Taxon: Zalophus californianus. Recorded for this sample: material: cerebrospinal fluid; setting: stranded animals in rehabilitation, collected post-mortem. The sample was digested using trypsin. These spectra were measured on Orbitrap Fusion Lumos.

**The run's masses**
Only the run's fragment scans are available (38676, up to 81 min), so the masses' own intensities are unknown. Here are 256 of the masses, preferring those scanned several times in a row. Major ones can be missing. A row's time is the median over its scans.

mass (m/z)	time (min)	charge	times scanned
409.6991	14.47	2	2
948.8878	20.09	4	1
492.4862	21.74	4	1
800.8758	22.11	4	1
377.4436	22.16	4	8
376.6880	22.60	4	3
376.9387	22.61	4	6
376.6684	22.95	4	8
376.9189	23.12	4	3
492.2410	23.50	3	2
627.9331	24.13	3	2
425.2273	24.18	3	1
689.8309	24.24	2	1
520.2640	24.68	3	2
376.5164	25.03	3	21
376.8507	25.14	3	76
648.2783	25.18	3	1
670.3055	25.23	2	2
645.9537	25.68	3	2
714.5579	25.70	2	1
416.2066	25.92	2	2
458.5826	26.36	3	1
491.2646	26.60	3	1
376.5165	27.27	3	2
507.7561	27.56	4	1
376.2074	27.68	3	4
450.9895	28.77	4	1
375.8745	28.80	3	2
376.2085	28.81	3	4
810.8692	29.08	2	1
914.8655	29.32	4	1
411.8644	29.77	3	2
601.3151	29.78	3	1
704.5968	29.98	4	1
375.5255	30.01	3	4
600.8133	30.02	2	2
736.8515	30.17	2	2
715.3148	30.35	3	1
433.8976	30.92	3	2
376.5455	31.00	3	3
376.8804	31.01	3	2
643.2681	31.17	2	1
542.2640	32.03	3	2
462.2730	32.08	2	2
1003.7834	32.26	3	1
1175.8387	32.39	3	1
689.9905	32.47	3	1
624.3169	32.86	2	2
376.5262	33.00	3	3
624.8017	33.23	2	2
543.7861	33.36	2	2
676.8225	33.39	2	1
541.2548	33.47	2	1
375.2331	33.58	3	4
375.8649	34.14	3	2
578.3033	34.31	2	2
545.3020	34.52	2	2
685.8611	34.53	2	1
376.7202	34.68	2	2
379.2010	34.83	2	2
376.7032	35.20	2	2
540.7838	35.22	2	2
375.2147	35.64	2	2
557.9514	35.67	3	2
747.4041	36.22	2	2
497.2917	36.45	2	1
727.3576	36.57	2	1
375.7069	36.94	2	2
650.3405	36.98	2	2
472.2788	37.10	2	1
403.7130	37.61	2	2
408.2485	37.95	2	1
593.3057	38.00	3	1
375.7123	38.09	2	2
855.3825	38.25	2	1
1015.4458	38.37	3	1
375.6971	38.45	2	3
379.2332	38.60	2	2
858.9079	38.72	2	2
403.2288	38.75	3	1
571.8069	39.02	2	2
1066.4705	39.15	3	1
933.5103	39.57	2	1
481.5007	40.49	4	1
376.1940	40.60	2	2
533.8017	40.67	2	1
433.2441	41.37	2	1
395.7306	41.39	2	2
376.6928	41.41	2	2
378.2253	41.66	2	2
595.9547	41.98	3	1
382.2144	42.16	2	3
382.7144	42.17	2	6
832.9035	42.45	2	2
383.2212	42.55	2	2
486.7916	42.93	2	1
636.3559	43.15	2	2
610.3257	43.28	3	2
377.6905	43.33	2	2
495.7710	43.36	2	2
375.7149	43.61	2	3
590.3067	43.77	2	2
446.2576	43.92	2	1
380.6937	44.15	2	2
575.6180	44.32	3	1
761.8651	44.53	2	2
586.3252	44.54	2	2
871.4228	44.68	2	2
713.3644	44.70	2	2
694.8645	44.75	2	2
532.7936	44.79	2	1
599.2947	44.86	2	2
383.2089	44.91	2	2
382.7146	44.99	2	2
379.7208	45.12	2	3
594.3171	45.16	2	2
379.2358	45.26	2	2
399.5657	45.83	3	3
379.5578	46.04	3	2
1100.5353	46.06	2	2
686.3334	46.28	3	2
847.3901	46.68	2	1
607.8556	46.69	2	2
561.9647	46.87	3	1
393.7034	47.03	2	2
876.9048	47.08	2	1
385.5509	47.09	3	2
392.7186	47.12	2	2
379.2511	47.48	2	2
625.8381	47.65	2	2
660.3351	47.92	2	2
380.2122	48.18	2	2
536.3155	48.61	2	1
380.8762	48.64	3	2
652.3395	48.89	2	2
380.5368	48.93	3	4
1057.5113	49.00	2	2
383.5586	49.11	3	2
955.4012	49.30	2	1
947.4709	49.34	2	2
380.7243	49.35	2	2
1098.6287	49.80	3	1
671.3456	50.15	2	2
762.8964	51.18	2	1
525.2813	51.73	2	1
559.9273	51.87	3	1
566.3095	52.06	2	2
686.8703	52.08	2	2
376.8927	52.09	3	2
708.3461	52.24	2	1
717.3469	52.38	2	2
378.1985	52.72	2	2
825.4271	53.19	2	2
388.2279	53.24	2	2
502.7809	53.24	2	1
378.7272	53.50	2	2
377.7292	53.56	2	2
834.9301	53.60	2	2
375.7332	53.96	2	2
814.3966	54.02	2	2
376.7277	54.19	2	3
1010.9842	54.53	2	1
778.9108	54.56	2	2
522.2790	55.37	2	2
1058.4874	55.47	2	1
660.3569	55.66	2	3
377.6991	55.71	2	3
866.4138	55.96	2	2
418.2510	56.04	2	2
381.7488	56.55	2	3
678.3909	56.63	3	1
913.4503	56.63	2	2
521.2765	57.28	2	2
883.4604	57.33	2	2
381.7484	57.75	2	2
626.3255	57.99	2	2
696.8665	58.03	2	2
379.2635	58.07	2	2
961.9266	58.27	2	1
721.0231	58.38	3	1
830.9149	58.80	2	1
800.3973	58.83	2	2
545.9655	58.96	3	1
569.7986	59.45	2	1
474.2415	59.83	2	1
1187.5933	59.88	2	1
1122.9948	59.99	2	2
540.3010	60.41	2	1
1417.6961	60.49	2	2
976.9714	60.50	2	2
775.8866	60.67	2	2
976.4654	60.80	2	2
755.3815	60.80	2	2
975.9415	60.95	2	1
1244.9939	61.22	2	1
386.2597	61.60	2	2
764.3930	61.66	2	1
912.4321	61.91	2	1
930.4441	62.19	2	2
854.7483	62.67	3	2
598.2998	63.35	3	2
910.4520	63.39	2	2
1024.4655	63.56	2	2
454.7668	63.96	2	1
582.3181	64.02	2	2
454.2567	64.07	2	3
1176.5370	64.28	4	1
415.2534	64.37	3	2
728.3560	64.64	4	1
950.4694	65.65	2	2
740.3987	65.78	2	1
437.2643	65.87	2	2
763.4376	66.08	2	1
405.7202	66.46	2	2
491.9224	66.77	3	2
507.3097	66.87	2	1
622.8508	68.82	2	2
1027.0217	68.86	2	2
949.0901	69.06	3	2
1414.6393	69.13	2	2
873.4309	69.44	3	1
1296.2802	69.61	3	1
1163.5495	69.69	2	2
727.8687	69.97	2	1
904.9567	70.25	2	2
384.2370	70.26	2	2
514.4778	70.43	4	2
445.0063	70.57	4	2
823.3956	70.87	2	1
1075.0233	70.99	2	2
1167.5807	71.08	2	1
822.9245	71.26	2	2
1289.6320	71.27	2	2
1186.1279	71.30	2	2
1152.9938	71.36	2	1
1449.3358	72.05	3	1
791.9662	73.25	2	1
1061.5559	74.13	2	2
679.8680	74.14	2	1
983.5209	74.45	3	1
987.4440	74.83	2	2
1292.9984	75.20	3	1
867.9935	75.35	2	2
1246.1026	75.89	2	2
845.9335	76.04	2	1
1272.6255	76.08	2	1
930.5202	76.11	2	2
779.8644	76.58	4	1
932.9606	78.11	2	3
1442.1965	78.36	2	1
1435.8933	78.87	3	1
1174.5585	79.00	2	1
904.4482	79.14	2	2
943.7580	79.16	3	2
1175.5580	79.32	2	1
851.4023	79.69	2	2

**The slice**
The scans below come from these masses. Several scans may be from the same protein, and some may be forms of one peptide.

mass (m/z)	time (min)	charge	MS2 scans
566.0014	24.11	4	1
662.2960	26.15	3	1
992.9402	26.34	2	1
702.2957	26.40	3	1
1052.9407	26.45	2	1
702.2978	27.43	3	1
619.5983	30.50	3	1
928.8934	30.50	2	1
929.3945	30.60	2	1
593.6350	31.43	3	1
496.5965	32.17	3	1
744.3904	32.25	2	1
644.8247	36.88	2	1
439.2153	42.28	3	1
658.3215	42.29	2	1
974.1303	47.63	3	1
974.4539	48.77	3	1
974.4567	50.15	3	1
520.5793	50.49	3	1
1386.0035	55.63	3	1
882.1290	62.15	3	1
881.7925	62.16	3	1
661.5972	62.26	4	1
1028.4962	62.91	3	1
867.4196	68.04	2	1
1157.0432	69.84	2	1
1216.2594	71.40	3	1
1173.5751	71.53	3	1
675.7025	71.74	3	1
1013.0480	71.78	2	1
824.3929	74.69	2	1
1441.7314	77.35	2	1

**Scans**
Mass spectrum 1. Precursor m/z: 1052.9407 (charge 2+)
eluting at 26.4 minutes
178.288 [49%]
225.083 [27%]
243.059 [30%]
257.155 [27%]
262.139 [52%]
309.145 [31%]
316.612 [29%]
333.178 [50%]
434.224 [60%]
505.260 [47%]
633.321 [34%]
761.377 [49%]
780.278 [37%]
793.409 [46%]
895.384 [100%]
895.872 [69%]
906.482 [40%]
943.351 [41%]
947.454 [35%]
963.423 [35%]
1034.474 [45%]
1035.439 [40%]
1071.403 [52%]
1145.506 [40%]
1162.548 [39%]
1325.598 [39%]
Fragment matches: 262.14 y2 +DK | 333.18 y3 +A | 434.22 y4 +T | 505.26 y5 +A | 633.32 y6 +Q | 761.38 y8 +GA | 947.45 y10 +GE | 1034.47 y11 +S | 1162.55 y12 +Q | 1325.60 y13 +Y | 895.38 y17++ | 780.28 b7 | 943.35 b8 +Y | 1071.40 b9 +Q | 1145.51 y12-NH3
Peptide matches:
  EADPDDHYQSGEGAQATADK [99%]
Protein: Inositol 1,4,5-trisphosphate receptor (ITPR1, A0A6J2CJB1)

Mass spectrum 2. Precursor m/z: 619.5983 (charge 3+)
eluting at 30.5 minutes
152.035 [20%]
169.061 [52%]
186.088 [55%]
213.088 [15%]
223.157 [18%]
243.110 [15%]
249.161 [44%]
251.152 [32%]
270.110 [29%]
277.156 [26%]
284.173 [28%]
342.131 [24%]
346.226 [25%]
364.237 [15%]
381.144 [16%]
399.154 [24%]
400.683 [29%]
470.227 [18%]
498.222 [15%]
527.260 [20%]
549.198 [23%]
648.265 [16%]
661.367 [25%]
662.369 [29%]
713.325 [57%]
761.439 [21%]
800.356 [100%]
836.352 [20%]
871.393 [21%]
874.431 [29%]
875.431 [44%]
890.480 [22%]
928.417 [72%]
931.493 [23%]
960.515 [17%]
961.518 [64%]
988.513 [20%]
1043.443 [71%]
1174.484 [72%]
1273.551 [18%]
Fragment matches: 284.17 y2 +HK | 527.26 y4 +NE | 713.33 y6 +GE | 800.36 y7 +S | 400.68 y7++ | 871.39 y8 +A | 928.42 y9 +G | 1043.44 y10 +D | 1174.48 y11 +M | 1273.55 y12 +V | 836.35 y16++ | 186.09 b2 +GQ | 243.11 b3 +G | 169.06 b2-NH3 | 213.09 int. PD | 270.11 int. GPD | 342.13 int. PDE | 399.15 int. GPDE
Peptide matches:
  GQGPDEVMDGASGENEHK [99%]
Protein: Inositol 1,4,5-trisphosphate receptor (ITPR1, A0A6J2CJB1)

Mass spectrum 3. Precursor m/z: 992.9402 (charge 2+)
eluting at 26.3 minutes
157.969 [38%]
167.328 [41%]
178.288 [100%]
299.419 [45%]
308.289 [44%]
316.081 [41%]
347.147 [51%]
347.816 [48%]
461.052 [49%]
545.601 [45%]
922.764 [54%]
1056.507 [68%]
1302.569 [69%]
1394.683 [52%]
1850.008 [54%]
Fragment matches: 1056.51 y10 | 1302.57 y12 +MD
Peptide matches:
  GQGPDEVMDGASGENEHKK [60%]
  something else [40%]
Protein: Inositol 1,4,5-trisphosphate receptor (ITPR1, A0A6J2CJB1), if the peptide is right

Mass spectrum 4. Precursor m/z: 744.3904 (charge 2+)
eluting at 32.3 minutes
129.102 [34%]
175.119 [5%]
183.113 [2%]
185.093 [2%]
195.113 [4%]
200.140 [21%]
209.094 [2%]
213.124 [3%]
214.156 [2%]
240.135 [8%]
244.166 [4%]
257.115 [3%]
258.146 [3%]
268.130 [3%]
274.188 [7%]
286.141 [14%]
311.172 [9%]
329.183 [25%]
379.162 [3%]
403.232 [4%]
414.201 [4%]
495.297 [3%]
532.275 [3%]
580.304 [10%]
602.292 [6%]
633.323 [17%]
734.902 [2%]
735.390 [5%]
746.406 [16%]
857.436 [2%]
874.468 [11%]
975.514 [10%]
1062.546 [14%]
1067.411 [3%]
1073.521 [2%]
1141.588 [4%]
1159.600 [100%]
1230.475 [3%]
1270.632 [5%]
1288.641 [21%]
Fragment matches: 175.12 y1 +R | 274.19 y2 +V | 403.23 y3 +E | 532.28 y4 +E | 633.32 y5 +T | 746.41 y6 +I | 874.47 y7 +Q | 975.51 y8 +T | 1062.55 y9 +S | 1159.60 y10 +P | 580.30 y10++ | 1288.64 y11 +E | 200.14 b2 +AK | 329.18 b3 +E | 857.44 y7-NH3 | 1141.59 y10-H2O | 1270.63 y11-H2O | 183.11 b2-NH3 | 311.17 b3-H2O | 735.39 p-H2O++ | 185.09 int. PS | 240.14 int. KE-H2O | 258.15 int. KE | 268.13 int. PST-H2O | 286.14 int. PST | 414.20 int. PSTQ
Peptide matches:
  AKEPSTQITEEVR [99%]
Protein: Inositol 1,4,5-trisphosphate receptor (ITPR1, A0A6J2CJB1)

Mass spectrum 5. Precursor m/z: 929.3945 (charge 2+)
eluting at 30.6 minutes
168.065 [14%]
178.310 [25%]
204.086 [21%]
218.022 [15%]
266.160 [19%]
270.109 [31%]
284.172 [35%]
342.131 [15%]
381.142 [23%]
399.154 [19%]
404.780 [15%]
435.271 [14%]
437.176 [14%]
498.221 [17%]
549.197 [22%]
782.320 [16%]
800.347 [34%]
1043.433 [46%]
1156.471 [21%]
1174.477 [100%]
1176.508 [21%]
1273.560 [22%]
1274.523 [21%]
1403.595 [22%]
Fragment matches: 284.17 y2 +HK | 800.35 y7 | 1043.43 y10 +DGA | 1174.48 y11 +M | 1273.56 y12 +V | 266.16 y2-H2O | 1156.47 y11-H2O | 437.18 b5-H2O | 270.11 int. GPD | 342.13 int. PDE
Peptide matches:
  GQGPDEVMDGASGENEHK via the M+1 peak [90%]
Protein: Inositol 1,4,5-trisphosphate receptor (ITPR1, A0A6J2CJB1)

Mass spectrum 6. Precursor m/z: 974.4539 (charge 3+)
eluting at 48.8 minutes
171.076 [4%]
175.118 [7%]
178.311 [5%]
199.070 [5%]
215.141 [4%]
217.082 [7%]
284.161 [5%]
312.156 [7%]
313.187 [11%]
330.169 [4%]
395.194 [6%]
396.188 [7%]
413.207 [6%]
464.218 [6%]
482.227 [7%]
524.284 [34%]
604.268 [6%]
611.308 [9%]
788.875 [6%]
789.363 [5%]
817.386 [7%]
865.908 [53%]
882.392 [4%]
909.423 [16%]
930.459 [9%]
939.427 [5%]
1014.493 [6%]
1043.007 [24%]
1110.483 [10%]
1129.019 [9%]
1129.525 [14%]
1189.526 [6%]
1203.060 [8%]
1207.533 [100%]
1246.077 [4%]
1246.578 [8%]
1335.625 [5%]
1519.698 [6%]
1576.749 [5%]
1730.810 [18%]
Fragment matches: 175.12 y1 +R | 882.39 y10 | 939.43 y11 +G | 1110.48 y14 +GGG | 1207.53 y15 +P | 604.27 y15++ | 1335.63 y16 +K | 1519.70 y18 +PS | 1576.75 y19 +G | 788.88 y19++ | 817.39 y20++ +G | 1730.81 y21 +P | 865.91 y21++ | 909.42 y22++ +S | 1014.49 y24++ +PL | 1043.01 y25++ +G | 1129.02 y27++ +GN[Deamidated] | 1246.08 y29++ +SF | 217.08 b2 +ES | 330.17 b3 +L | 1189.53 y15-H2O | 199.07 b2-H2O | 312.16 b3-H2O | 413.21 b4-H2O | 215.14 int. LT | 313.19 int. PSK | 396.19 int. PGGPS | 524.28 int. PGGPSK | 1129.53 y27++ M+1 | 1246.58 y29++ M+1
Peptide matches:
  ESLTSFGN[Deamidated]GPLSPGGPSKPGGGGGGSGSSSTSR [90%]
Protein: Inositol 1,4,5-trisphosphate receptor (ITPR1, A0A6J2CJB1)

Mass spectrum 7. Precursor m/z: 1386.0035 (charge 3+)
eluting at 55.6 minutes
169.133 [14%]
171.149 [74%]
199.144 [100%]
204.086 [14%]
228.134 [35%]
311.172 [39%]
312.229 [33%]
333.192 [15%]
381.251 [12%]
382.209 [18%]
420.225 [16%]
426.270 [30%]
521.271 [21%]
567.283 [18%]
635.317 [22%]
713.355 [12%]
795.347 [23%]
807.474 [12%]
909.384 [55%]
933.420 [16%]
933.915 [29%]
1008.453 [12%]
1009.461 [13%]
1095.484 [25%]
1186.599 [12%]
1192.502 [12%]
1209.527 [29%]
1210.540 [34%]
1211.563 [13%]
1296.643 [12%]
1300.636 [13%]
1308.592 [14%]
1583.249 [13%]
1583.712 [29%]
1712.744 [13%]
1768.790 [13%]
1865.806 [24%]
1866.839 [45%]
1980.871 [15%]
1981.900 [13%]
Fragment matches: 333.19 y2 +WK | 420.23 y3 +S | 521.27 y4 +T | 635.32 y5 +N | 795.35 y6 +C[Carbamidomethyl] | 909.38 y7 +N | 1008.45 y8 +V | 1095.48 y9 +S | 1209.53 y10 +N | 1308.59 y11 +V | 1865.81 y16 | 199.14 b2 +VV | 312.23 b3 +L | 426.27 b4 +N | 807.47 b8 | 1192.50 y10-NH3 | 171.15 a2 | 228.13 int. LN | 311.17 int. NPV | 382.21 int. PVNA | 1009.46 y8 M+1 | 1210.54 y10 M+1
Peptide matches:
  VVLNPVNAGQPLHASSHQLVDNPGC[Carbamidomethyl]NEVNSVNC[Carbamidomethyl]NTSWK [90%]
Protein: Inositol 1,4,5-trisphosphate receptor (ITPR1, A0A6J2CJB1)

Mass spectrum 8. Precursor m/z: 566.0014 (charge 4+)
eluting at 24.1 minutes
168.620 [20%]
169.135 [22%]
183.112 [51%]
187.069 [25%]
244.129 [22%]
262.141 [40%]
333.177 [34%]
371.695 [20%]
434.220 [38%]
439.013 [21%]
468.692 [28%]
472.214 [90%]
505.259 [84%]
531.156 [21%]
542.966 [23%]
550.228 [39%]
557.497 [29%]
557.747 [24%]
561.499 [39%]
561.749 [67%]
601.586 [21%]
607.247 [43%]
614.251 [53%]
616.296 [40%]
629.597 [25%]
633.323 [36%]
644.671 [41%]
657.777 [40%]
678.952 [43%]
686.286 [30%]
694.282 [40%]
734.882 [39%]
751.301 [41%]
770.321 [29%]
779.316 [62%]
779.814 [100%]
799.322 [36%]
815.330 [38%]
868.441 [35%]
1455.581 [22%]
Relative to scan 1, the neutral mass is about 156.11 Da heavier. Recurring here: that scan's y2, y3, y4, y5 and y6.
Fragment matches: 262.14 y2 +DK | 333.18 y3 +A | 434.22 y4 +T | 505.26 y5 +A | 633.32 y6 +Q | 472.21 b4 | 799.32 b7 +PDD | 468.69 b8++ +H | 550.23 b9++ +Y | 614.25 b10++ +Q | 657.78 b11++ +S | 686.29 b12++ +G | 779.32 b14++ +EG | 244.13 y2-H2O | 616.30 y6-NH3 | 770.32 b14-H2O++ | 561.50 p-H2O++++ | 561.75 p-NH3++++ | 187.07 int. AD | 779.81 b14++ M+1
Peptide matches:
  READPDDHYQSGEGAQATADK [99%]
Protein: Inositol 1,4,5-trisphosphate receptor (ITPR1, A0A6J2CJB1)

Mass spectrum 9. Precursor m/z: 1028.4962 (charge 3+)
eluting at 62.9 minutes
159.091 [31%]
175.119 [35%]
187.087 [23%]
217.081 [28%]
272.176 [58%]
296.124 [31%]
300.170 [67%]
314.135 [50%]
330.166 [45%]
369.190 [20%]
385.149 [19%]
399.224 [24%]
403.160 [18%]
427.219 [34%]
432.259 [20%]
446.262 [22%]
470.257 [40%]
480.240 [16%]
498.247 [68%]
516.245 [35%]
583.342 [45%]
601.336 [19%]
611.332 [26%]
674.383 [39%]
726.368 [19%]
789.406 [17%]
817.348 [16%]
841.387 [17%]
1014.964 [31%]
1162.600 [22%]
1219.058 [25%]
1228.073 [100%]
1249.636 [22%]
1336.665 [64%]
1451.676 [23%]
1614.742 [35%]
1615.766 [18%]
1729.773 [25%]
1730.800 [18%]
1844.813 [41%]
Fragment matches: 175.12 y1 +R | 432.26 y3 +KE | 674.38 y5 +EI | 789.41 y6 +D | 1162.60 y10 | 1249.64 y11 +S | 1336.67 y12 +S | 1451.68 y13 +D | 1614.74 y14 +Y | 1729.77 y15 +D | 1844.81 y16 +D | 1014.96 y18++ +AI | 1228.07 y22++ | 300.17 b2 +LW | 516.25 b4 +SE | 726.37 b6 +IP | 1219.06 y22-H2O++ | 369.19 b3-H2O | 272.18 a2 | 217.08 int. SE | 296.12 int. PSE-H2O | 314.14 int. PSE | 330.17 int. SEI | 385.15 int. WSE-H2O | 403.16 int. WSE | 427.22 int. SEIP | 159.09 imm. W
Peptide matches:
  LWSEIPSEIAIDDYDSSGTSKDEIKER [99%]
Protein: Inositol 1,4,5-trisphosphate receptor (ITPR1, A0A6J2CJB1)

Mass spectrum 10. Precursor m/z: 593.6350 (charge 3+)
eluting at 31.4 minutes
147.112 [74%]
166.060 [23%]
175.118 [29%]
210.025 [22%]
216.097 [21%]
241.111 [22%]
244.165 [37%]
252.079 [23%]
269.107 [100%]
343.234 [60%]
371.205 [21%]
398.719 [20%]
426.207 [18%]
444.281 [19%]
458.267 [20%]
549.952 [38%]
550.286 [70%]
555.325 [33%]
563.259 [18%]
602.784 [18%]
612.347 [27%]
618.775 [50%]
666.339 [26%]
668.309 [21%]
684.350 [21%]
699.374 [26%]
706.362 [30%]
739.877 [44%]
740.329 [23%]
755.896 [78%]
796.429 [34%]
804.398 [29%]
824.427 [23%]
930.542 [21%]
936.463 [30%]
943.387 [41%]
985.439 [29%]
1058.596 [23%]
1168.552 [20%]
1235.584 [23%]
Fragment matches: 147.11 y1 +K | 343.23 y3 +PV | 444.28 y4 +T | 706.36 y12++ | 755.90 y13++ +V | 824.43 y14++ +H | 549.95 y14+++ | 269.11 b2 +MH | 618.78 b10++ | 668.31 b11++ +V | 241.11 a2 | 371.21 int. VDR | 550.29 y14+++ M+1
Peptide matches:
  MHVDRDPQEQVTPVK [99%]
Protein: Inositol 1,4,5-trisphosphate receptor (ITPR1, A0A6J2CJB1)

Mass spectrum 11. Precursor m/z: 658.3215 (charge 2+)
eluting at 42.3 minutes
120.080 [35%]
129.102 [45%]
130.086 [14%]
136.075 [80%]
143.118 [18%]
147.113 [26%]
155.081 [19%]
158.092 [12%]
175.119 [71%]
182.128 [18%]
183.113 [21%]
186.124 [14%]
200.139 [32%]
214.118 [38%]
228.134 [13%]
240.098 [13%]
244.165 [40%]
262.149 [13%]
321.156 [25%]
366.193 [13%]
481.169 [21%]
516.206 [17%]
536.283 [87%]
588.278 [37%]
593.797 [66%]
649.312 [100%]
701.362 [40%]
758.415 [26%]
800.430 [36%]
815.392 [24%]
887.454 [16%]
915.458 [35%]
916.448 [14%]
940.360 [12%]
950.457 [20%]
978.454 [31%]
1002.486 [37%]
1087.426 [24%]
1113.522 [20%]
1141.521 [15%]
Fragment matches: 175.12 y1 +R | 588.28 y4 +SYY | 701.36 y5 +L | 800.43 y6 +V | 915.46 y7 +D | 536.28 y8++ +R | 593.80 y9++ +D | 516.21 b4 | 815.39 b7 +VLS | 978.45 b8 +Y | 1141.52 b9 +Y | 158.09 y1-NH3 | 321.16 y2-NH3 | 950.46 a8 | 1113.52 a9 | 649.31 p-H2O++ | 136.08 imm. Y
Peptide matches:
  EDRDVLSYYR [99%]
Protein: Inositol 1,4,5-trisphosphate receptor (ITPR1, A0A6J2CJB1)

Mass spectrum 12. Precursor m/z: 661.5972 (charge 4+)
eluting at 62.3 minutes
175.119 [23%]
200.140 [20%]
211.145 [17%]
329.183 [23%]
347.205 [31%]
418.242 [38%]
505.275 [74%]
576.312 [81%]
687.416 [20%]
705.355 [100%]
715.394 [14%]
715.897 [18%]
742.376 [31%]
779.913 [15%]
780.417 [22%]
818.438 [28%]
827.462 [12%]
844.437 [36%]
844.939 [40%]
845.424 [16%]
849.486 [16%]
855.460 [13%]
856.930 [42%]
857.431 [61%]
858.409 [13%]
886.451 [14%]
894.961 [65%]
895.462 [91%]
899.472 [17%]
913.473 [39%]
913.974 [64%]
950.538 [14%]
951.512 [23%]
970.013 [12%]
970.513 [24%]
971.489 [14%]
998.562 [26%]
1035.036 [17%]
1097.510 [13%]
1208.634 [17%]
Compared with scan 4, the neutral mass is about 1155.59 Da heavier. Shared peaks include scan 4's b2, b3 and y1.
Fragment matches: 175.12 y1 +R | 347.21 y3 +AT | 418.24 y4 +A | 505.28 y5 +S | 576.31 y6 +A | 705.36 y7 +E | 818.44 y8 +L | 715.39 y13++ | 779.91 y14++ +E | 844.44 y15++ +E | 894.96 y16++ +T | 200.14 b2 +AK | 329.18 b3 +E | 742.38 b7 | 855.46 b8 +I | 856.93 b15++ | 913.47 b16++ +L | 970.01 b17++ +L | 886.45 y16-NH3++ | 827.46 a8 | 715.90 y13++ M+1 | 780.42 y14++ M+1 | 844.94 y15++ M+1 | 857.43 b15++ M+1 | 895.46 y16++ M+1 | 913.97 b16++ M+1 | 970.51 b17++ M+1
Peptide matches:
  AKEPSTQITEEVRDQLLEASAATR [99%]
Protein: Inositol 1,4,5-trisphosphate receptor (ITPR1, A0A6J2CJB1)

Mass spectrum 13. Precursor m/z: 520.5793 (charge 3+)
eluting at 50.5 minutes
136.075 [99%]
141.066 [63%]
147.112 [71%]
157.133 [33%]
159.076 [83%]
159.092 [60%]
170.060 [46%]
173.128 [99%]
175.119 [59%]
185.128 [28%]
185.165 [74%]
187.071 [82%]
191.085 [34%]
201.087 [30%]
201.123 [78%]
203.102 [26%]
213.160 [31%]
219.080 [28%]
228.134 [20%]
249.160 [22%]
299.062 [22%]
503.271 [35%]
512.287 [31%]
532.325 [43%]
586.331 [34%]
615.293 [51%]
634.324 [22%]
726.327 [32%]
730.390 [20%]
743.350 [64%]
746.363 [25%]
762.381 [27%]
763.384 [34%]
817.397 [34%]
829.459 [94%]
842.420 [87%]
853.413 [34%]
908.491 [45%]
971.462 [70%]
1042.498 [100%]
Fragment matches: 147.11 y1 +K | 512.29 y4 +HLD | 615.29 y5 +C | 743.35 y6 +Q | 842.42 y7 +V | 971.46 y8 +E | 1042.50 y9 +A | 187.07 b2 +GE | 726.33 y6-NH3 | 159.08 a2
Peptide matches:
  GEMSLAEVQCHLDK [99%]
Protein: Inositol 1,4,5-trisphosphate receptor (ITPR1, A0A6J2CJB1)

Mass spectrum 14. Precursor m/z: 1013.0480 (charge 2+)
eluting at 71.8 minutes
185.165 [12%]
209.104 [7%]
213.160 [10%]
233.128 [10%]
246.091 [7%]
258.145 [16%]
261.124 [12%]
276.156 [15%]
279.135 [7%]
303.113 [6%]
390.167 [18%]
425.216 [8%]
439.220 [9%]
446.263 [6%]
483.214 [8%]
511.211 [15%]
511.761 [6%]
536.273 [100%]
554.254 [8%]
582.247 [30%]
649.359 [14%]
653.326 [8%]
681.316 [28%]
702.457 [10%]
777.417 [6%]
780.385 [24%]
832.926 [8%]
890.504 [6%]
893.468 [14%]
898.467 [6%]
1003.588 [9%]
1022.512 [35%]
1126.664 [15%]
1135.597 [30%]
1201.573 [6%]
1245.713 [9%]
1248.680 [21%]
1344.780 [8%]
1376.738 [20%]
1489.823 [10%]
Fragment matches: 276.16 y2 +EK | 439.22 y3 +Y | 536.27 y4 +P | 649.36 y5 +I | 777.42 y6 +Q | 890.50 y7 +L | 1003.59 y8 +L | 1245.71 y10 +LE | 1344.78 y11 +V | 246.09 b2 +NM | 303.11 b3 +G | 511.21 b5 +AH | 582.25 b6 +A | 681.32 b7 +V | 780.39 b8 +V | 893.47 b9 +L | 1022.51 b10 +E | 511.76 b10++ | 1135.60 b11 +L | 1248.68 b12 +L | 1376.74 b13 +Q | 1489.82 b14 +I | 258.15 y2-H2O | 483.21 a5 | 554.25 a6 | 185.17 int. VL-CO | 209.10 int. AH | 213.16 int. VL | 233.13 int. PY-CO | 261.12 int. PY | 390.17 int. PYE
Peptide matches:
  NMGAHAVVLELLQIPYEK [99%]
Protein: Inositol 1,4,5-trisphosphate receptor (ITPR1, A0A6J2CJB1)

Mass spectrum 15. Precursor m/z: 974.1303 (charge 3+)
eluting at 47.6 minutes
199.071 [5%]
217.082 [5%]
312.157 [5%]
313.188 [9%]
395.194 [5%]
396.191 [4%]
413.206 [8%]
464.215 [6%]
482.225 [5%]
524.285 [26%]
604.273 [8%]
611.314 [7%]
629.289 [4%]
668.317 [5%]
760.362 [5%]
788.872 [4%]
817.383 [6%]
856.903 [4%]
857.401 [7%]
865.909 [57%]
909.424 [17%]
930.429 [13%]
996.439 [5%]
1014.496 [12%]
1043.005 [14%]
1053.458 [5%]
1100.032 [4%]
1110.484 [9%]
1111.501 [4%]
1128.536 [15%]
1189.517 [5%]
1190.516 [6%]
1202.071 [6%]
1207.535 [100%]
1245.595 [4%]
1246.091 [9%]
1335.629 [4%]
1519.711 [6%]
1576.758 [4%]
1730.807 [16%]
Relative to scan 6, this peptide measures about 0.97 Da lighter. The peaks in common include scan 6's y18, y19++, y20++, y21, y21++, y22++, y24++ and y25++. Moved by the same mass, divided by the ion's charge: scan 6's y27++ to 1128.54, y29++ to 1245.60.
Fragment matches: 996.44 y12 | 1053.46 y13 +G | 1110.48 y14 +G | 1207.54 y15 +P | 604.27 y15++ | 1335.63 y16 +K | 668.32 y16++ | 1519.71 y18 +PS | 760.36 y18++ | 788.87 y19++ +G | 817.38 y20++ +G | 1730.81 y21 +P | 865.91 y21++ | 909.42 y22++ +S | 1014.50 y24++ +PL | 1043.01 y25++ +G | 1100.03 y26++ +N | 1128.54 y27++ +G | 1202.07 y28++ +F | 1245.60 y29++ +S | 217.08 b2 +ES | 1189.52 y15-H2O | 1190.52 y15-NH3 | 856.90 y21-H2O++ | 857.40 y21-NH3++ | 199.07 b2-H2O | 312.16 b3-H2O | 413.21 b4-H2O | 313.19 int. PSK | 396.19 int. PGGPS | 524.29 int. PGGPSK | 1246.09 y29++ M+1
Peptide matches:
  ESLTSFGNGPLSPGGPSKPGGGGGGSGSSSTSR [99%]
Protein: Inositol 1,4,5-trisphosphate receptor (ITPR1, A0A6J2CJB1)

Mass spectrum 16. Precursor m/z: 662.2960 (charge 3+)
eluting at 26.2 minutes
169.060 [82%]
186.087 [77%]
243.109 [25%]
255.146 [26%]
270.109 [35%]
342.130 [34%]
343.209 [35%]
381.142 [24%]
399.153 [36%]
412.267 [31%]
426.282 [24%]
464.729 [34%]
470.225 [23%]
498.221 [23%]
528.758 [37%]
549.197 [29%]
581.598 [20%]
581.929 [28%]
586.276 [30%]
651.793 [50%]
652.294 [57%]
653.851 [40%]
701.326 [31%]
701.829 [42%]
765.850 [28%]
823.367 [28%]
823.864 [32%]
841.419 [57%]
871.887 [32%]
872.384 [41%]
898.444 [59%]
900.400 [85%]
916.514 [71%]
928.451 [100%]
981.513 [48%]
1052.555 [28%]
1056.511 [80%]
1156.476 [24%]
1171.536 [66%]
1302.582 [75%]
Relative to scan 2, the neutral mass is about 128.09 Da heavier. Recurring here: scan 2's b2 and b3. Moved by the same mass, divided by the ion's charge: that scan's y2 to 412.27 (y3 here), y6 to 841.42 (y7 here), y7 to 928.45 (y8 here), y7++ to 464.73 (y8++ here), y9 to 1056.51 (y10 here).
Fragment matches: 412.27 y3 +HKK | 841.42 y7 | 928.45 y8 +S | 464.73 y8++ | 1056.51 y10 +GA | 528.76 y10++ | 1171.54 y11 +D | 586.28 y11++ | 1302.58 y12 +M | 651.79 y12++ | 701.33 y13++ +V | 765.85 y14++ +E | 823.37 y15++ +D | 871.89 y16++ +P | 581.60 y16+++ | 900.40 y17++ +G | 186.09 b2 +GQ | 243.11 b3 +G | 169.06 b2-NH3 | 270.11 int. GPD | 342.13 int. PDE | 399.15 int. GPDE | 581.93 y16+++ M+1 | 652.29 y12++ M+1 | 701.83 y13++ M+1 | 823.86 y15++ M+1 | 872.38 y16++ M+1
Peptide matches:
  GQGPDEVMDGASGENEHKK [99%]
Protein: Inositol 1,4,5-trisphosphate receptor (ITPR1, A0A6J2CJB1)

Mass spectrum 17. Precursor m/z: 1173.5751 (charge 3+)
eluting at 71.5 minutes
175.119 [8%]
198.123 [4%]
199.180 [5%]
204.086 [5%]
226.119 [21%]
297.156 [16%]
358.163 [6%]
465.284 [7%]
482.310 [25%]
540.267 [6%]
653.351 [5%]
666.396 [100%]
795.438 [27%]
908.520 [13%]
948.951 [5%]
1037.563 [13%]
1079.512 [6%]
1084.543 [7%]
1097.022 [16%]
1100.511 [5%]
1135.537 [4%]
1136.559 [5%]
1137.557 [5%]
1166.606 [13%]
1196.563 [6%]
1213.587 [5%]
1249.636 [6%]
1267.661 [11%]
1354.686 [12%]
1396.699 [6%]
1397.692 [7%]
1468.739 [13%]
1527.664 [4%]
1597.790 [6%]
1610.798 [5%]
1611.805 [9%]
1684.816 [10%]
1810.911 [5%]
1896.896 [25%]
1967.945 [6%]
Fragment matches: 175.12 y1 +R | 482.31 y4 +PPL | 666.40 y6 +PS | 795.44 y7 +E | 908.52 y8 +L | 1037.56 y9 +E | 1166.61 y10 +E | 1267.66 y11 +T | 1354.69 y12 +S | 1468.74 y13 +N | 1597.79 y14 +E | 1684.82 y15 +S | 1896.90 y17 +PD | 948.95 y17++ | 1967.95 y18 +A | 1097.02 y20++ +PQ | 1084.54 b10 | 1213.59 b11 +E | 465.28 y4-NH3 | 1249.64 y11-H2O | 653.35 b6-H2O | 1196.56 b11-NH3 | 199.18 a2 | 198.12 int. PQ-CO | 226.12 int. PQ | 297.16 int. PQA | 358.16 int. IDE
Peptide matches:
  LISIDELDNAELPQAPDSENSTEELEPSPPLR [99%]
Protein: a variant or close relative of Inositol 1,4,5-trisphosphate receptor (ITPR1, A0A6J2CJB1)

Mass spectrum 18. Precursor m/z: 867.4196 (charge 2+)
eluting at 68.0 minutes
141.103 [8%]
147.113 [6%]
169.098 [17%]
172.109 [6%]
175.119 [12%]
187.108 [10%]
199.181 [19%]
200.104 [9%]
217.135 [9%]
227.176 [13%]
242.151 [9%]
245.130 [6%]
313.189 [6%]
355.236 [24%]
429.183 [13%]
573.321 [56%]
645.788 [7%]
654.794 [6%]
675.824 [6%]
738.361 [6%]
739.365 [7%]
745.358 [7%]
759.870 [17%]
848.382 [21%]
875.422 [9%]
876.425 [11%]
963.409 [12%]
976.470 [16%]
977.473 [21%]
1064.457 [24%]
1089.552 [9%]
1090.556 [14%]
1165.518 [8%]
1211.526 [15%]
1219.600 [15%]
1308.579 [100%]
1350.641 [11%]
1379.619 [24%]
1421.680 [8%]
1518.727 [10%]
Fragment matches: 175.12 y1 +R | 573.32 y5 | 848.38 y8 +CGD | 963.41 y9 +D | 1064.46 y10 +T | 1211.53 y11 +F | 1308.58 y12 +P | 654.79 y12++ | 1379.62 y13 +A | 227.18 b2 +LL | 355.24 b3 +Q | 645.79 y12-H2O++ | 199.18 a2 | 141.10 int. AP-CO | 169.10 int. AP | 172.11 int. QA-CO | 200.10 int. QA | 217.14 int. PF-CO | 242.15 int. LQ | 245.13 int. PF | 313.19 int. LQA
Peptide matches:
  LLQAPFTDCGDGPMLR [99%]
Protein: Inositol 1,4,5-trisphosphate receptor (ITPR1, A0A6J2CJB1)

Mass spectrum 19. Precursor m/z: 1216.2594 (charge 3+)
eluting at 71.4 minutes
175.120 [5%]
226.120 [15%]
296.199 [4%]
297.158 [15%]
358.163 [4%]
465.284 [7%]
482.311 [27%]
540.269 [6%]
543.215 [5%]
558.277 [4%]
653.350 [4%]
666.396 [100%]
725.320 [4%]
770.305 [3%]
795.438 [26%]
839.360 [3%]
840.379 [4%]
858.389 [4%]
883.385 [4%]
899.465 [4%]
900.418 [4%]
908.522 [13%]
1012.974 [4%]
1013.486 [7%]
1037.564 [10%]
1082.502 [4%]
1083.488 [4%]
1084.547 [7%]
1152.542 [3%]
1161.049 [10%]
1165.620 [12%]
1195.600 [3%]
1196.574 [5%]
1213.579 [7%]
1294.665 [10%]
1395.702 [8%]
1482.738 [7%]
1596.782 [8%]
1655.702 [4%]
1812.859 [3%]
Fragment matches: 175.12 y1 +R | 482.31 y4 +PPL | 666.40 y6 +PS | 795.44 y7 +E | 908.52 y8 +L | 1037.56 y9 +E | 1165.62 y10 +Q | 1294.67 y11 +E | 1395.70 y12 +T | 1482.74 y13 +S | 1596.78 y14 +N | 1812.86 y16 +SE | 1012.97 y18++ +PD | 1161.05 y21++ +PQA | 899.47 b8 | 1084.55 b10 +NA | 1213.58 b11 +E | 465.28 y4-NH3 | 1152.54 y21-NH3++ | 296.20 b3-H2O | 653.35 b6-H2O | 1195.60 b11-H2O | 1196.57 b11-NH3 | 226.12 int. PQ | 297.16 int. PQA | 358.16 int. IDE
Peptide matches:
  LISIDELDNAELPQAPDSENSTEQELEPSPPLR [99%]
Protein: Inositol 1,4,5-trisphosphate receptor (ITPR1, A0A6J2CJB1)

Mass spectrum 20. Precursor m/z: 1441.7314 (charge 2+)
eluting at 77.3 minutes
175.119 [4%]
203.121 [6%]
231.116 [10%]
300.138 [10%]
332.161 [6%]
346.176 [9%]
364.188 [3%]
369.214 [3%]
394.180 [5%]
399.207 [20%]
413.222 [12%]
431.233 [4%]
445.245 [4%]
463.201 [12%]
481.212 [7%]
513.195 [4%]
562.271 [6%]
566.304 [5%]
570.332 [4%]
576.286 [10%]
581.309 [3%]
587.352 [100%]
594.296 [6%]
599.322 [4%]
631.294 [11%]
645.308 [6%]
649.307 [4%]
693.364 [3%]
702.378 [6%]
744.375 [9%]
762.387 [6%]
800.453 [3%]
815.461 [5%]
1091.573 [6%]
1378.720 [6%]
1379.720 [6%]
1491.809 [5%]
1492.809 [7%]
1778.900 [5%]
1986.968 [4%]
Fragment matches: 175.12 y1 +R | 587.35 y5 | 702.38 y6 +D | 815.46 y7 +L | 1091.57 y9 +FE | 1378.72 y12 +SSI | 1491.81 y13 +I | 231.12 b2 +MV | 394.18 b3 +Y | 481.21 b4 +S | 594.30 b5 +L | 693.36 b6 +V | 1986.97 y18-NH3 | 463.20 b4-H2O | 576.29 b5-H2O | 762.39 b7-H2O | 203.12 a2 | 566.30 a5 | 346.18 int. YSL-H2O | 364.19 int. YSL | 513.20 int. PEGND | 1379.72 y12 M+1 | 1492.81 y13 M+1
Peptide matches:
  MVYSLVSVPEGNDISSIFELDPTTLR [90%]
Protein: Inositol 1,4,5-trisphosphate receptor (ITPR1, A0A6J2CJB1)

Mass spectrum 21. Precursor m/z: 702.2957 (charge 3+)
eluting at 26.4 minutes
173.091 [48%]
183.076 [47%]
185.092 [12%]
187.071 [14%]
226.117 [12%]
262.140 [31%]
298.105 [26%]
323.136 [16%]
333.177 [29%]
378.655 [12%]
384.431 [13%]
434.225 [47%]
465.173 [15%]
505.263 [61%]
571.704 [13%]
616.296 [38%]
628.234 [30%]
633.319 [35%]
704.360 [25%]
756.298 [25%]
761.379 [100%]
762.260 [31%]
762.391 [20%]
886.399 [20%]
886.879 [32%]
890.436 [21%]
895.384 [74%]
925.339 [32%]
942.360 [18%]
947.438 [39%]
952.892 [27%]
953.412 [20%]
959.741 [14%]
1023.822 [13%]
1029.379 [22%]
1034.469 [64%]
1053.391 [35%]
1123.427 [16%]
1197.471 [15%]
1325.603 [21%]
Same neutral mass as scan 1, at another charge and at about the same time. Shared peaks include scan 1's y4, y5, y6, y8, y10, y11, y13 and y17++.
Fragment matches: 262.14 y2 +DK | 333.18 y3 +A | 434.23 y4 +T | 505.26 y5 +A | 633.32 y6 +Q | 704.36 y7 +A | 761.38 y8 +G | 890.44 y9 +E | 947.44 y10 +G | 1034.47 y11 +S | 1325.60 y13 +YQ | 895.38 y17++ | 952.89 y18++ +D | 616.30 y6-NH3 | 886.88 y17-NH3++ | 183.08 b2-H2O | 298.11 b3-H2O | 762.26 b7-H2O | 925.34 b8-H2O | 1053.39 b9-H2O | 173.09 a2 | 187.07 int. AD | 465.17 int. PDDH | 628.23 int. PDDHY | 756.30 int. PDDHYQ
Peptide matches:
  EADPDDHYQSGEGAQATADK [99%]
Protein: Inositol 1,4,5-trisphosphate receptor (ITPR1, A0A6J2CJB1)

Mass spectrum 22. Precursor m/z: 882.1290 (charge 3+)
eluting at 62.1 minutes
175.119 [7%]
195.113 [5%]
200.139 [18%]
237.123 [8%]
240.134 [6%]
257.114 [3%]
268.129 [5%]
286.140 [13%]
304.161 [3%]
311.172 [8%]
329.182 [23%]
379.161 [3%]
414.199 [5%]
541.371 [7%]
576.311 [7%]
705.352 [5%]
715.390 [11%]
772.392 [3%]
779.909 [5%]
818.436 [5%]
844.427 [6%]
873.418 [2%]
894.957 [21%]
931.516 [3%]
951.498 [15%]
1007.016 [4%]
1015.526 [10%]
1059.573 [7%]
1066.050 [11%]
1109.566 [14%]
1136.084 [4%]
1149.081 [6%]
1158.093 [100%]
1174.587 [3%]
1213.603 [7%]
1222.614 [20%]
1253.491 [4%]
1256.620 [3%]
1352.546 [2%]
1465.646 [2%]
Fragment matches: 175.12 y1 +R | 576.31 y6 | 705.35 y7 +E | 818.44 y8 +L | 931.52 y9 +L | 1059.57 y10 +Q | 715.39 y13++ +VRD | 779.91 y14++ +E | 844.43 y15++ +E | 894.96 y16++ +T | 951.50 y17++ +I | 1015.53 y18++ +Q | 1066.05 y19++ +T | 1109.57 y20++ +S | 1158.09 y21++ +P | 1222.61 y22++ +E | 200.14 b2 +AK | 329.18 b3 +E | 1149.08 b21++ | 1007.02 y18-NH3++ | 1213.60 y22-H2O++ | 311.17 b3-H2O | 268.13 int. PST-H2O | 286.14 int. PST | 414.20 int. PSTQ
Peptide matches:
  AKEPSTQITEEVRDQLLEASAATR via the M+1 peak [99%]
Protein: Inositol 1,4,5-trisphosphate receptor (ITPR1, A0A6J2CJB1)

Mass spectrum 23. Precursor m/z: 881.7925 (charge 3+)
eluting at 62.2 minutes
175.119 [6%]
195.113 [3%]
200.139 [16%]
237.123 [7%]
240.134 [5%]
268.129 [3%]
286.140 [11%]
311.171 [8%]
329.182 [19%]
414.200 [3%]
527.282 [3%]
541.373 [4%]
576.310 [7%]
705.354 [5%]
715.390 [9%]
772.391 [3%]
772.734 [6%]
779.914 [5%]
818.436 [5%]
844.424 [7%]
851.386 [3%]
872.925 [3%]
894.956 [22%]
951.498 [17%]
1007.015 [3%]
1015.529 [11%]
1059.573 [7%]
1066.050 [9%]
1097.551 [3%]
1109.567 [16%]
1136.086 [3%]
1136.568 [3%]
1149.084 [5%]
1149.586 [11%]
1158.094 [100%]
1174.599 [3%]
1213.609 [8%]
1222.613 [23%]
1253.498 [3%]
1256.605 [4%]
Same neutral mass as scan 12, at another charge and at about the same time. Shared peaks include that scan's y1, y6, y7, y8, y13++, y14++, y15++ and y16++.
Fragment matches: 175.12 y1 +R | 576.31 y6 | 705.35 y7 +E | 818.44 y8 +L | 1059.57 y10 +QL | 1174.60 y11 +D | 715.39 y13++ +VR | 779.91 y14++ +E | 844.42 y15++ +E | 894.96 y16++ +T | 951.50 y17++ +I | 1015.53 y18++ +Q | 1066.05 y19++ +T | 1109.57 y20++ +S | 1158.09 y21++ +P | 1222.61 y22++ +E | 200.14 b2 +AK | 329.18 b3 +E | 1149.08 b21++ | 1007.02 y18-NH3++ | 1149.59 y21-NH3++ | 1213.61 y22-H2O++ | 311.17 b3-H2O | 268.13 int. PST-H2O | 286.14 int. PST | 414.20 int. PSTQ | 527.28 int. PSTQI
Peptide matches:
  AKEPSTQITEEVRDQLLEASAATR [99%]
Protein: Inositol 1,4,5-trisphosphate receptor (ITPR1, A0A6J2CJB1)

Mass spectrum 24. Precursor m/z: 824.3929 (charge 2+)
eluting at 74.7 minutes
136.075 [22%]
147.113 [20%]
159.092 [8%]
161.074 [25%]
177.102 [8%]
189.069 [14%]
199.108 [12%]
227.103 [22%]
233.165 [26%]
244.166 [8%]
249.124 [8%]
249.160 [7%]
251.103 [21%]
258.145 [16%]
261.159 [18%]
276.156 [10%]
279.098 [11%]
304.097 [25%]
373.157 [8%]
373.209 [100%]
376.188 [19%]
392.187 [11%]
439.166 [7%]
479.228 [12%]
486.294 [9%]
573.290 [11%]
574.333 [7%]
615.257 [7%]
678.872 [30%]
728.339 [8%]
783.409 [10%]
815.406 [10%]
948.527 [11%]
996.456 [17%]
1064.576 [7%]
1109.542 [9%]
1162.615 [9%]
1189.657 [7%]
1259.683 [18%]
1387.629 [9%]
Fragment matches: 147.11 y1 +K | 479.23 y4 +SMN | 996.46 y9 | 1109.54 y10 +L | 261.16 b2 +FL | 376.19 b3 +D | 1387.63 b12 | 233.17 a2 | 136.08 imm. Y
Peptide matches:
  FLDYLSDLCVSMNK [99%]
Protein: Inositol 1,4,5-trisphosphate receptor (ITPR1, A0A6J2CJB1)

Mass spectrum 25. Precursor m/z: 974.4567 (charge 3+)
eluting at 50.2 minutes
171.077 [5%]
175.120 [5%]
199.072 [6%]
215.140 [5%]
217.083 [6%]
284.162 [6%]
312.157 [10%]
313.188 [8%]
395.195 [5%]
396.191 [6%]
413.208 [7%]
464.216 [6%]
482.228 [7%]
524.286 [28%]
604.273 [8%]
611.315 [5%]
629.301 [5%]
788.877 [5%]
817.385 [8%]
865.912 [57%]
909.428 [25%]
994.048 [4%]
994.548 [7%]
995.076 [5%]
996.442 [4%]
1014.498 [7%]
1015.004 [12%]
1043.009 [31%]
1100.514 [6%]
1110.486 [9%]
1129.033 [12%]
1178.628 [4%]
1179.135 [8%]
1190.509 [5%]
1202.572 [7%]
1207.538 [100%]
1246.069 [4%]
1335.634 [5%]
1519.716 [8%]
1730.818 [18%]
Same precursor as scan 6. The peaks in common include scan 6's y19++, y20++, y21, y21++, y22++, y24++, y25++ and y27++.
Fragment matches: 175.12 y1 +R | 996.44 y12 | 1110.49 y14 +GG | 1207.54 y15 +P | 604.27 y15++ | 1335.63 y16 +K | 1519.72 y18 +PS | 788.88 y19++ +G | 817.39 y20++ +G | 1730.82 y21 +P | 865.91 y21++ | 909.43 y22++ +S | 1014.50 y24++ +PL | 1043.01 y25++ +G | 1100.51 y26++ +N[Deamidated] | 1129.03 y27++ +G | 1202.57 y28++ +F | 217.08 b2 +ES | 1190.51 y15-NH3 | 199.07 b2-H2O | 312.16 b3-H2O | 413.21 b4-H2O | 215.14 int. LT | 313.19 int. PSK | 396.19 int. PGGPS | 524.29 int. PGGPSK | 1015.00 y24++ M+1
Peptide matches:
  ESLTSFGN[Deamidated]GPLSPGGPSKPGGGGGGSGSSSTSR [98%]
Protein: Inositol 1,4,5-trisphosphate receptor (ITPR1, A0A6J2CJB1)

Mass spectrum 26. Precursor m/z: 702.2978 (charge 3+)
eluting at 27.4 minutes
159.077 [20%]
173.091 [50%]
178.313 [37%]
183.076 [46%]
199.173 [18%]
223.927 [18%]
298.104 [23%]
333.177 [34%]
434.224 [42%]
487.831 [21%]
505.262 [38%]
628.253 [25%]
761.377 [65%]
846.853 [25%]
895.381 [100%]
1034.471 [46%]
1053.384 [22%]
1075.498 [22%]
Same neutral mass as scan 1, at another charge. The peaks in common include that scan's y3, y4, y5, y8, y11 and y17++.
Fragment matches: 333.18 y3 +ADK | 434.22 y4 +T | 505.26 y5 +A | 761.38 y8 +GAQ | 1034.47 y11 +SGE | 846.85 y16++ | 895.38 y17++ +P | 183.08 b2-H2O | 298.10 b3-H2O | 1053.38 b9-H2O | 173.09 a2
Peptide matches:
  EADPDDHYQSGEGAQATADK [90%]
Protein: Inositol 1,4,5-trisphosphate receptor (ITPR1, A0A6J2CJB1)

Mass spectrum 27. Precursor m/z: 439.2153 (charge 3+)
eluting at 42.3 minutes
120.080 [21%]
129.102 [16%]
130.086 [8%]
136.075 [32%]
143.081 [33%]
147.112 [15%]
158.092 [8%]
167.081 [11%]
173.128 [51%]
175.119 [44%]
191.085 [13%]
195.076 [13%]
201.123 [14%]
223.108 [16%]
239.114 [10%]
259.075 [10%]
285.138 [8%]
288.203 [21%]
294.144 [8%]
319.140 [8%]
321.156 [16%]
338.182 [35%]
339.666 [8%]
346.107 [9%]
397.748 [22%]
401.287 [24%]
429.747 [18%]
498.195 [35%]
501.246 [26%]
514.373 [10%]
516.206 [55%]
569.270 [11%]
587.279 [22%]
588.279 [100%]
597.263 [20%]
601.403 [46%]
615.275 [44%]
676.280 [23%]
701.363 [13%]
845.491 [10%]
Same neutral mass as scan 11, in a different charge state and at about the same time. Recurring here: that scan's b4, y1, y4 and y5.
Fragment matches: 175.12 y1 +R | 338.18 y2 +Y | 501.25 y3 +Y | 588.28 y4 +S | 701.36 y5 +L | 516.21 b4 | 615.28 b5 +V | 158.09 y1-NH3 | 321.16 y2-NH3 | 498.20 b4-H2O | 597.26 b5-H2O | 587.28 a5 | 173.13 int. LS-CO | 201.12 int. LS | 136.08 imm. Y
Peptide matches:
  EDRDVLSYYR [99%]
Protein: Inositol 1,4,5-trisphosphate receptor (ITPR1, A0A6J2CJB1)

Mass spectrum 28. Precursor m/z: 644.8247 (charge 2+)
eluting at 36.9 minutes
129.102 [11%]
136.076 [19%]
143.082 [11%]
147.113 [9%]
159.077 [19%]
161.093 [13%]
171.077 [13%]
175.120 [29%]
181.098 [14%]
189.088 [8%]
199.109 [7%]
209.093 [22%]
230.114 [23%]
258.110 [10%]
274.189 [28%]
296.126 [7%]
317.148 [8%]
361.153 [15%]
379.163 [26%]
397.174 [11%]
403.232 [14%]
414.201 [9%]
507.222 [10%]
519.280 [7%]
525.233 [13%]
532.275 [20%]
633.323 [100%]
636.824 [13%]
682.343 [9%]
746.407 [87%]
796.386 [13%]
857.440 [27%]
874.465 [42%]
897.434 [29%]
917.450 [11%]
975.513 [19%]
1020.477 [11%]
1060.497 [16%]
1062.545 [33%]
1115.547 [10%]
Compared with scan 4, this peptide measures about 199.13 Da lighter. Recurring here: scan 4's y2, y3, y4, y5, y6, y7, y8 and y9.
Fragment matches: 175.12 y1 +R | 274.19 y2 +V | 403.23 y3 +E | 532.28 y4 +E | 633.32 y5 +T | 746.41 y6 +I | 874.47 y7 +Q | 975.51 y8 +T | 1062.55 y9 +S | 857.44 y7-NH3 | 209.09 b2-H2O | 296.13 b3-H2O | 397.17 b4-H2O | 525.23 b5-H2O | 199.11 a2 | 161.09 int. ST-CO | 171.08 int. ST-H2O | 189.09 int. ST | 230.11 int. TQ | 317.15 int. STQ | 414.20 int. PSTQ
Peptide matches:
  EPSTQITEEVR [99%]
Protein: Inositol 1,4,5-trisphosphate receptor (ITPR1, A0A6J2CJB1)

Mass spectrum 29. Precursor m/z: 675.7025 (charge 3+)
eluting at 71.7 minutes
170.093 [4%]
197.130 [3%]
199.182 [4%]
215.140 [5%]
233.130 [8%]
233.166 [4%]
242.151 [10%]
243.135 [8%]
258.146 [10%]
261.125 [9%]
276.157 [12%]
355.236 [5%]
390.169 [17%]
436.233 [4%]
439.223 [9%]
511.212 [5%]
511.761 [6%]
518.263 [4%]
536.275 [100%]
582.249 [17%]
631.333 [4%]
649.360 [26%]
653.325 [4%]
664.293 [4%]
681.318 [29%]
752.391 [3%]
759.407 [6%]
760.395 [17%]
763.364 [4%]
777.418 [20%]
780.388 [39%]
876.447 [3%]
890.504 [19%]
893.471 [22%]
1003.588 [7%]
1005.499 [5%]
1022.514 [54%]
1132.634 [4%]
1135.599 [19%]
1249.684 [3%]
Same neutral mass as scan 14, in a different charge state and at about the same time. The peaks in common include scan 14's b11, y2, y3, y4, y5, y6, y7 and y8.
Fragment matches: 276.16 y2 +EK | 439.22 y3 +Y | 536.28 y4 +P | 649.36 y5 +I | 777.42 y6 +Q | 890.50 y7 +L | 1003.59 y8 +L | 1132.63 y9 +E | 511.21 b5 | 582.25 b6 +A | 681.32 b7 +V | 780.39 b8 +V | 893.47 b9 +L | 1022.51 b10 +E | 511.76 b10++ | 1135.60 b11 +L | 258.15 y2-H2O | 518.26 y4-H2O | 759.41 y6-H2O | 760.40 y6-NH3 | 664.29 b7-NH3 | 763.36 b8-NH3 | 876.45 b9-NH3 | 653.33 a7 | 752.39 a8 | 215.14 int. LE-CO | 233.13 int. PY-CO | 242.15 int. LQ | 243.14 int. LE | 261.13 int. PY | 355.24 int. LLQ | 390.17 int. PYE
Peptide matches:
  NMGAHAVVLELLQIPYEK [99%]
Protein: Inositol 1,4,5-trisphosphate receptor (ITPR1, A0A6J2CJB1)

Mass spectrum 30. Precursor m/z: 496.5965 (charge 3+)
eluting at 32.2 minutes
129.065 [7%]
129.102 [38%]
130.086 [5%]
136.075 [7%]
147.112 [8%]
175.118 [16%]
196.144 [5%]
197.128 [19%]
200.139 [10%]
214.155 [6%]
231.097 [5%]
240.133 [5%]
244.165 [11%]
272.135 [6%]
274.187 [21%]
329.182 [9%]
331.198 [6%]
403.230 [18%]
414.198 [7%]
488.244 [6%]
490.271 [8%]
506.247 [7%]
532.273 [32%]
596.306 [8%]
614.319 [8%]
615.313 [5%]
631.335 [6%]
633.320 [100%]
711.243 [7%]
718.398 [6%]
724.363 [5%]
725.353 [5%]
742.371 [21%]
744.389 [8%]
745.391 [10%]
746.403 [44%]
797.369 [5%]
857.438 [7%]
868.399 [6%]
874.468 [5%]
Same neutral mass as scan 4, in a different charge state and at about the same time. Recurring here: scan 4's b3, y1, y2, y3, y4, y5, y6 and y7.
Fragment matches: 175.12 y1 +R | 274.19 y2 +V | 403.23 y3 +E | 532.27 y4 +E | 633.32 y5 +T | 746.40 y6 +I | 874.47 y7 +Q | 200.14 b2 +AK | 329.18 b3 +E | 614.32 b6 +PST | 742.37 b7 +Q | 615.31 y5-H2O | 857.44 y7-NH3 | 596.31 b6-H2O | 724.36 b7-H2O | 725.35 b7-NH3 | 744.39 p++ | 231.10 int. TE | 414.20 int. PSTQ
Peptide matches:
  AKEPSTQITEEVR [98%]
Protein: Inositol 1,4,5-trisphosphate receptor (ITPR1, A0A6J2CJB1)

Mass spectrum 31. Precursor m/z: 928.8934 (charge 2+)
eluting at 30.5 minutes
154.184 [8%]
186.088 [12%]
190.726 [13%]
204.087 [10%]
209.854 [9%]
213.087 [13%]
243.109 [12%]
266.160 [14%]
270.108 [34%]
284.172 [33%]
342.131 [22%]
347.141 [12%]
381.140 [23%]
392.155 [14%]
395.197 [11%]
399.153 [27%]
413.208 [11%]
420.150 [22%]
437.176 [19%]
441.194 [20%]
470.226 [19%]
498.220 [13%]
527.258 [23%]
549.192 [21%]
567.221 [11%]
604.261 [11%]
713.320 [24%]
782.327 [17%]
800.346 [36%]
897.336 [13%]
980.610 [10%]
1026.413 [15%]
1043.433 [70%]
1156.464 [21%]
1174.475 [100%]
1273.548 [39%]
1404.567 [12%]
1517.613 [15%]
The same neutral mass as scan 2, at another charge and at about the same time. Shared peaks include scan 2's b3, y2, y4, y6, y7, y10, y11 and y12.
Fragment matches: 284.17 y2 +HK | 413.21 y3 +E | 527.26 y4 +N | 713.32 y6 +GE | 800.35 y7 +S | 1043.43 y10 +DGA | 1174.48 y11 +M | 1273.55 y12 +V | 1517.61 y14 +DE | 186.09 b2 +GQ | 243.11 b3 +G | 266.16 y2-H2O | 395.20 y3-H2O | 1026.41 y10-NH3 | 1156.46 y11-H2O | 437.18 b5-H2O | 213.09 int. PD | 270.11 int. GPD | 342.13 int. PDE | 399.15 int. GPDE | 441.19 int. PDEV
Peptide matches:
  GQGPDEVMDGASGENEHK [99%]
Protein: Inositol 1,4,5-trisphosphate receptor (ITPR1, A0A6J2CJB1)

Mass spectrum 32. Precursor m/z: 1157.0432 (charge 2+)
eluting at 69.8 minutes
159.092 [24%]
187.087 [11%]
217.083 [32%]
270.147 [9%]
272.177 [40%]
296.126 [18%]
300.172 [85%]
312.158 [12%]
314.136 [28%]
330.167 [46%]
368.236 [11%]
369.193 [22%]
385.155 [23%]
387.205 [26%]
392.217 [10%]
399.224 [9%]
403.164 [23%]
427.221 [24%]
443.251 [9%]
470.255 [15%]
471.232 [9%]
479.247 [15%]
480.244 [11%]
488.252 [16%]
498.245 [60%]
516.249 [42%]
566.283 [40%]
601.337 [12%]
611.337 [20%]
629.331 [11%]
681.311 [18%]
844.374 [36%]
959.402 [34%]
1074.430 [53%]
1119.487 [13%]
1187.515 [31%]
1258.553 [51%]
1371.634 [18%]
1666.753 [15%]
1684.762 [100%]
Compared with scan 9, this peptide measures about 770.39 Da lighter. The peaks in common include scan 9's b2 and b4. Moved by the same mass: that scan's y11 to 479.25 (y5 here), y12 to 566.28 (y6 here), y16 to 1074.43 (y10 here).
Fragment matches: 392.22 y4 | 479.25 y5 +S | 566.28 y6 +S | 681.31 y7 +D | 844.37 y8 +Y | 959.40 y9 +D | 1074.43 y10 +D | 1187.52 y11 +I | 1258.55 y12 +A | 1371.63 y13 +I | 1684.76 y16 +PSE | 300.17 b2 +LW | 387.21 b3 +S | 516.25 b4 +E | 629.33 b5 +I | 1666.75 y16-H2O | 369.19 b3-H2O | 272.18 a2 | 488.25 a4 | 601.34 a5 | 217.08 int. SE | 296.13 int. PSE-H2O | 312.16 int. SEI-H2O | 314.14 int. PSE | 330.17 int. SEI | 385.16 int. WSE-H2O | 403.16 int. WSE | 427.22 int. SEIP | 159.09 imm. W
Peptide matches:
  LWSEIPSEIAIDDYDSSGTSK [99%]
Protein: Inositol 1,4,5-trisphosphate receptor (ITPR1, A0A6J2CJB1)

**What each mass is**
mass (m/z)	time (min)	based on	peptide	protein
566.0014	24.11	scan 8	READPDDHYQSGEGAQATADK	ITPR1
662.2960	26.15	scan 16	GQGPDEVMDGASGENEHKK	ITPR1
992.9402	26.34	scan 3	GQGPDEVMDGASGENEHKK (uncertain)	ITPR1, if the peptide is right
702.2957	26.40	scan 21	EADPDDHYQSGEGAQATADK	ITPR1
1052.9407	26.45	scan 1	EADPDDHYQSGEGAQATADK	ITPR1
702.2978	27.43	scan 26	EADPDDHYQSGEGAQATADK	ITPR1
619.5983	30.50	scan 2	GQGPDEVMDGASGENEHK	ITPR1
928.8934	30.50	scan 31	GQGPDEVMDGASGENEHK	ITPR1
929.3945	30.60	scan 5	GQGPDEVMDGASGENEHK via the M+1 peak	ITPR1
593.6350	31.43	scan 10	MHVDRDPQEQVTPVK	ITPR1
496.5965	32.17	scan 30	AKEPSTQITEEVR	ITPR1
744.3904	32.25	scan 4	AKEPSTQITEEVR	ITPR1
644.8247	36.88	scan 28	EPSTQITEEVR	ITPR1
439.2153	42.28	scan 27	EDRDVLSYYR	ITPR1
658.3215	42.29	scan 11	EDRDVLSYYR	ITPR1
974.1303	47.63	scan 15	ESLTSFGNGPLSPGGPSKPGGGGGGSGSSSTSR	ITPR1
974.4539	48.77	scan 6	ESLTSFGN[Deamidated]GPLSPGGPSKPGGGGGGSGSSSTSR	ITPR1
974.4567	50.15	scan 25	ESLTSFGN[Deamidated]GPLSPGGPSKPGGGGGGSGSSSTSR	ITPR1
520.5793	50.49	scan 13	GEMSLAEVQCHLDK	ITPR1
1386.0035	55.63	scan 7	VVLNPVNAGQPLHASSHQLVDNPGC[Carbamidomethyl]NEVNSVNC[Carbamidomethyl]NTSWK	ITPR1
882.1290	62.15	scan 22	AKEPSTQITEEVRDQLLEASAATR via the M+1 peak	ITPR1
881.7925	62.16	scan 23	AKEPSTQITEEVRDQLLEASAATR	ITPR1
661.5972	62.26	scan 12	AKEPSTQITEEVRDQLLEASAATR	ITPR1
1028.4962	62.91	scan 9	LWSEIPSEIAIDDYDSSGTSKDEIKER	ITPR1
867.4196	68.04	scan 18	LLQAPFTDCGDGPMLR	ITPR1
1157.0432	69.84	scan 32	LWSEIPSEIAIDDYDSSGTSK	ITPR1
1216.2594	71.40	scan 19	LISIDELDNAELPQAPDSENSTEQELEPSPPLR	ITPR1
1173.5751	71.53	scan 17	LISIDELDNAELPQAPDSENSTEELEPSPPLR	a variant or close relative of ITPR1
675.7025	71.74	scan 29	NMGAHAVVLELLQIPYEK	ITPR1
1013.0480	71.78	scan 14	NMGAHAVVLELLQIPYEK	ITPR1
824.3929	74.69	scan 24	FLDYLSDLCVSMNK	ITPR1
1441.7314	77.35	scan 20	MVYSLVSVPEGNDISSIFELDPTTLR	ITPR1

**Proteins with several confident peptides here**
- Scans 1, 2, 4, 5, 6, 7, 8, 9, 10, 11, 12, 13, 14, 15, 16, 17, 18, 19, 20, 21, 22, 23, 24, 25, 26, 27, 28, 29, 30, 31 and 32: 20 peptides of Inositol 1,4,5-trisphosphate receptor (ITPR1, A0A6J2CJB1) or of its close relatives. Scan 3 may belong here too.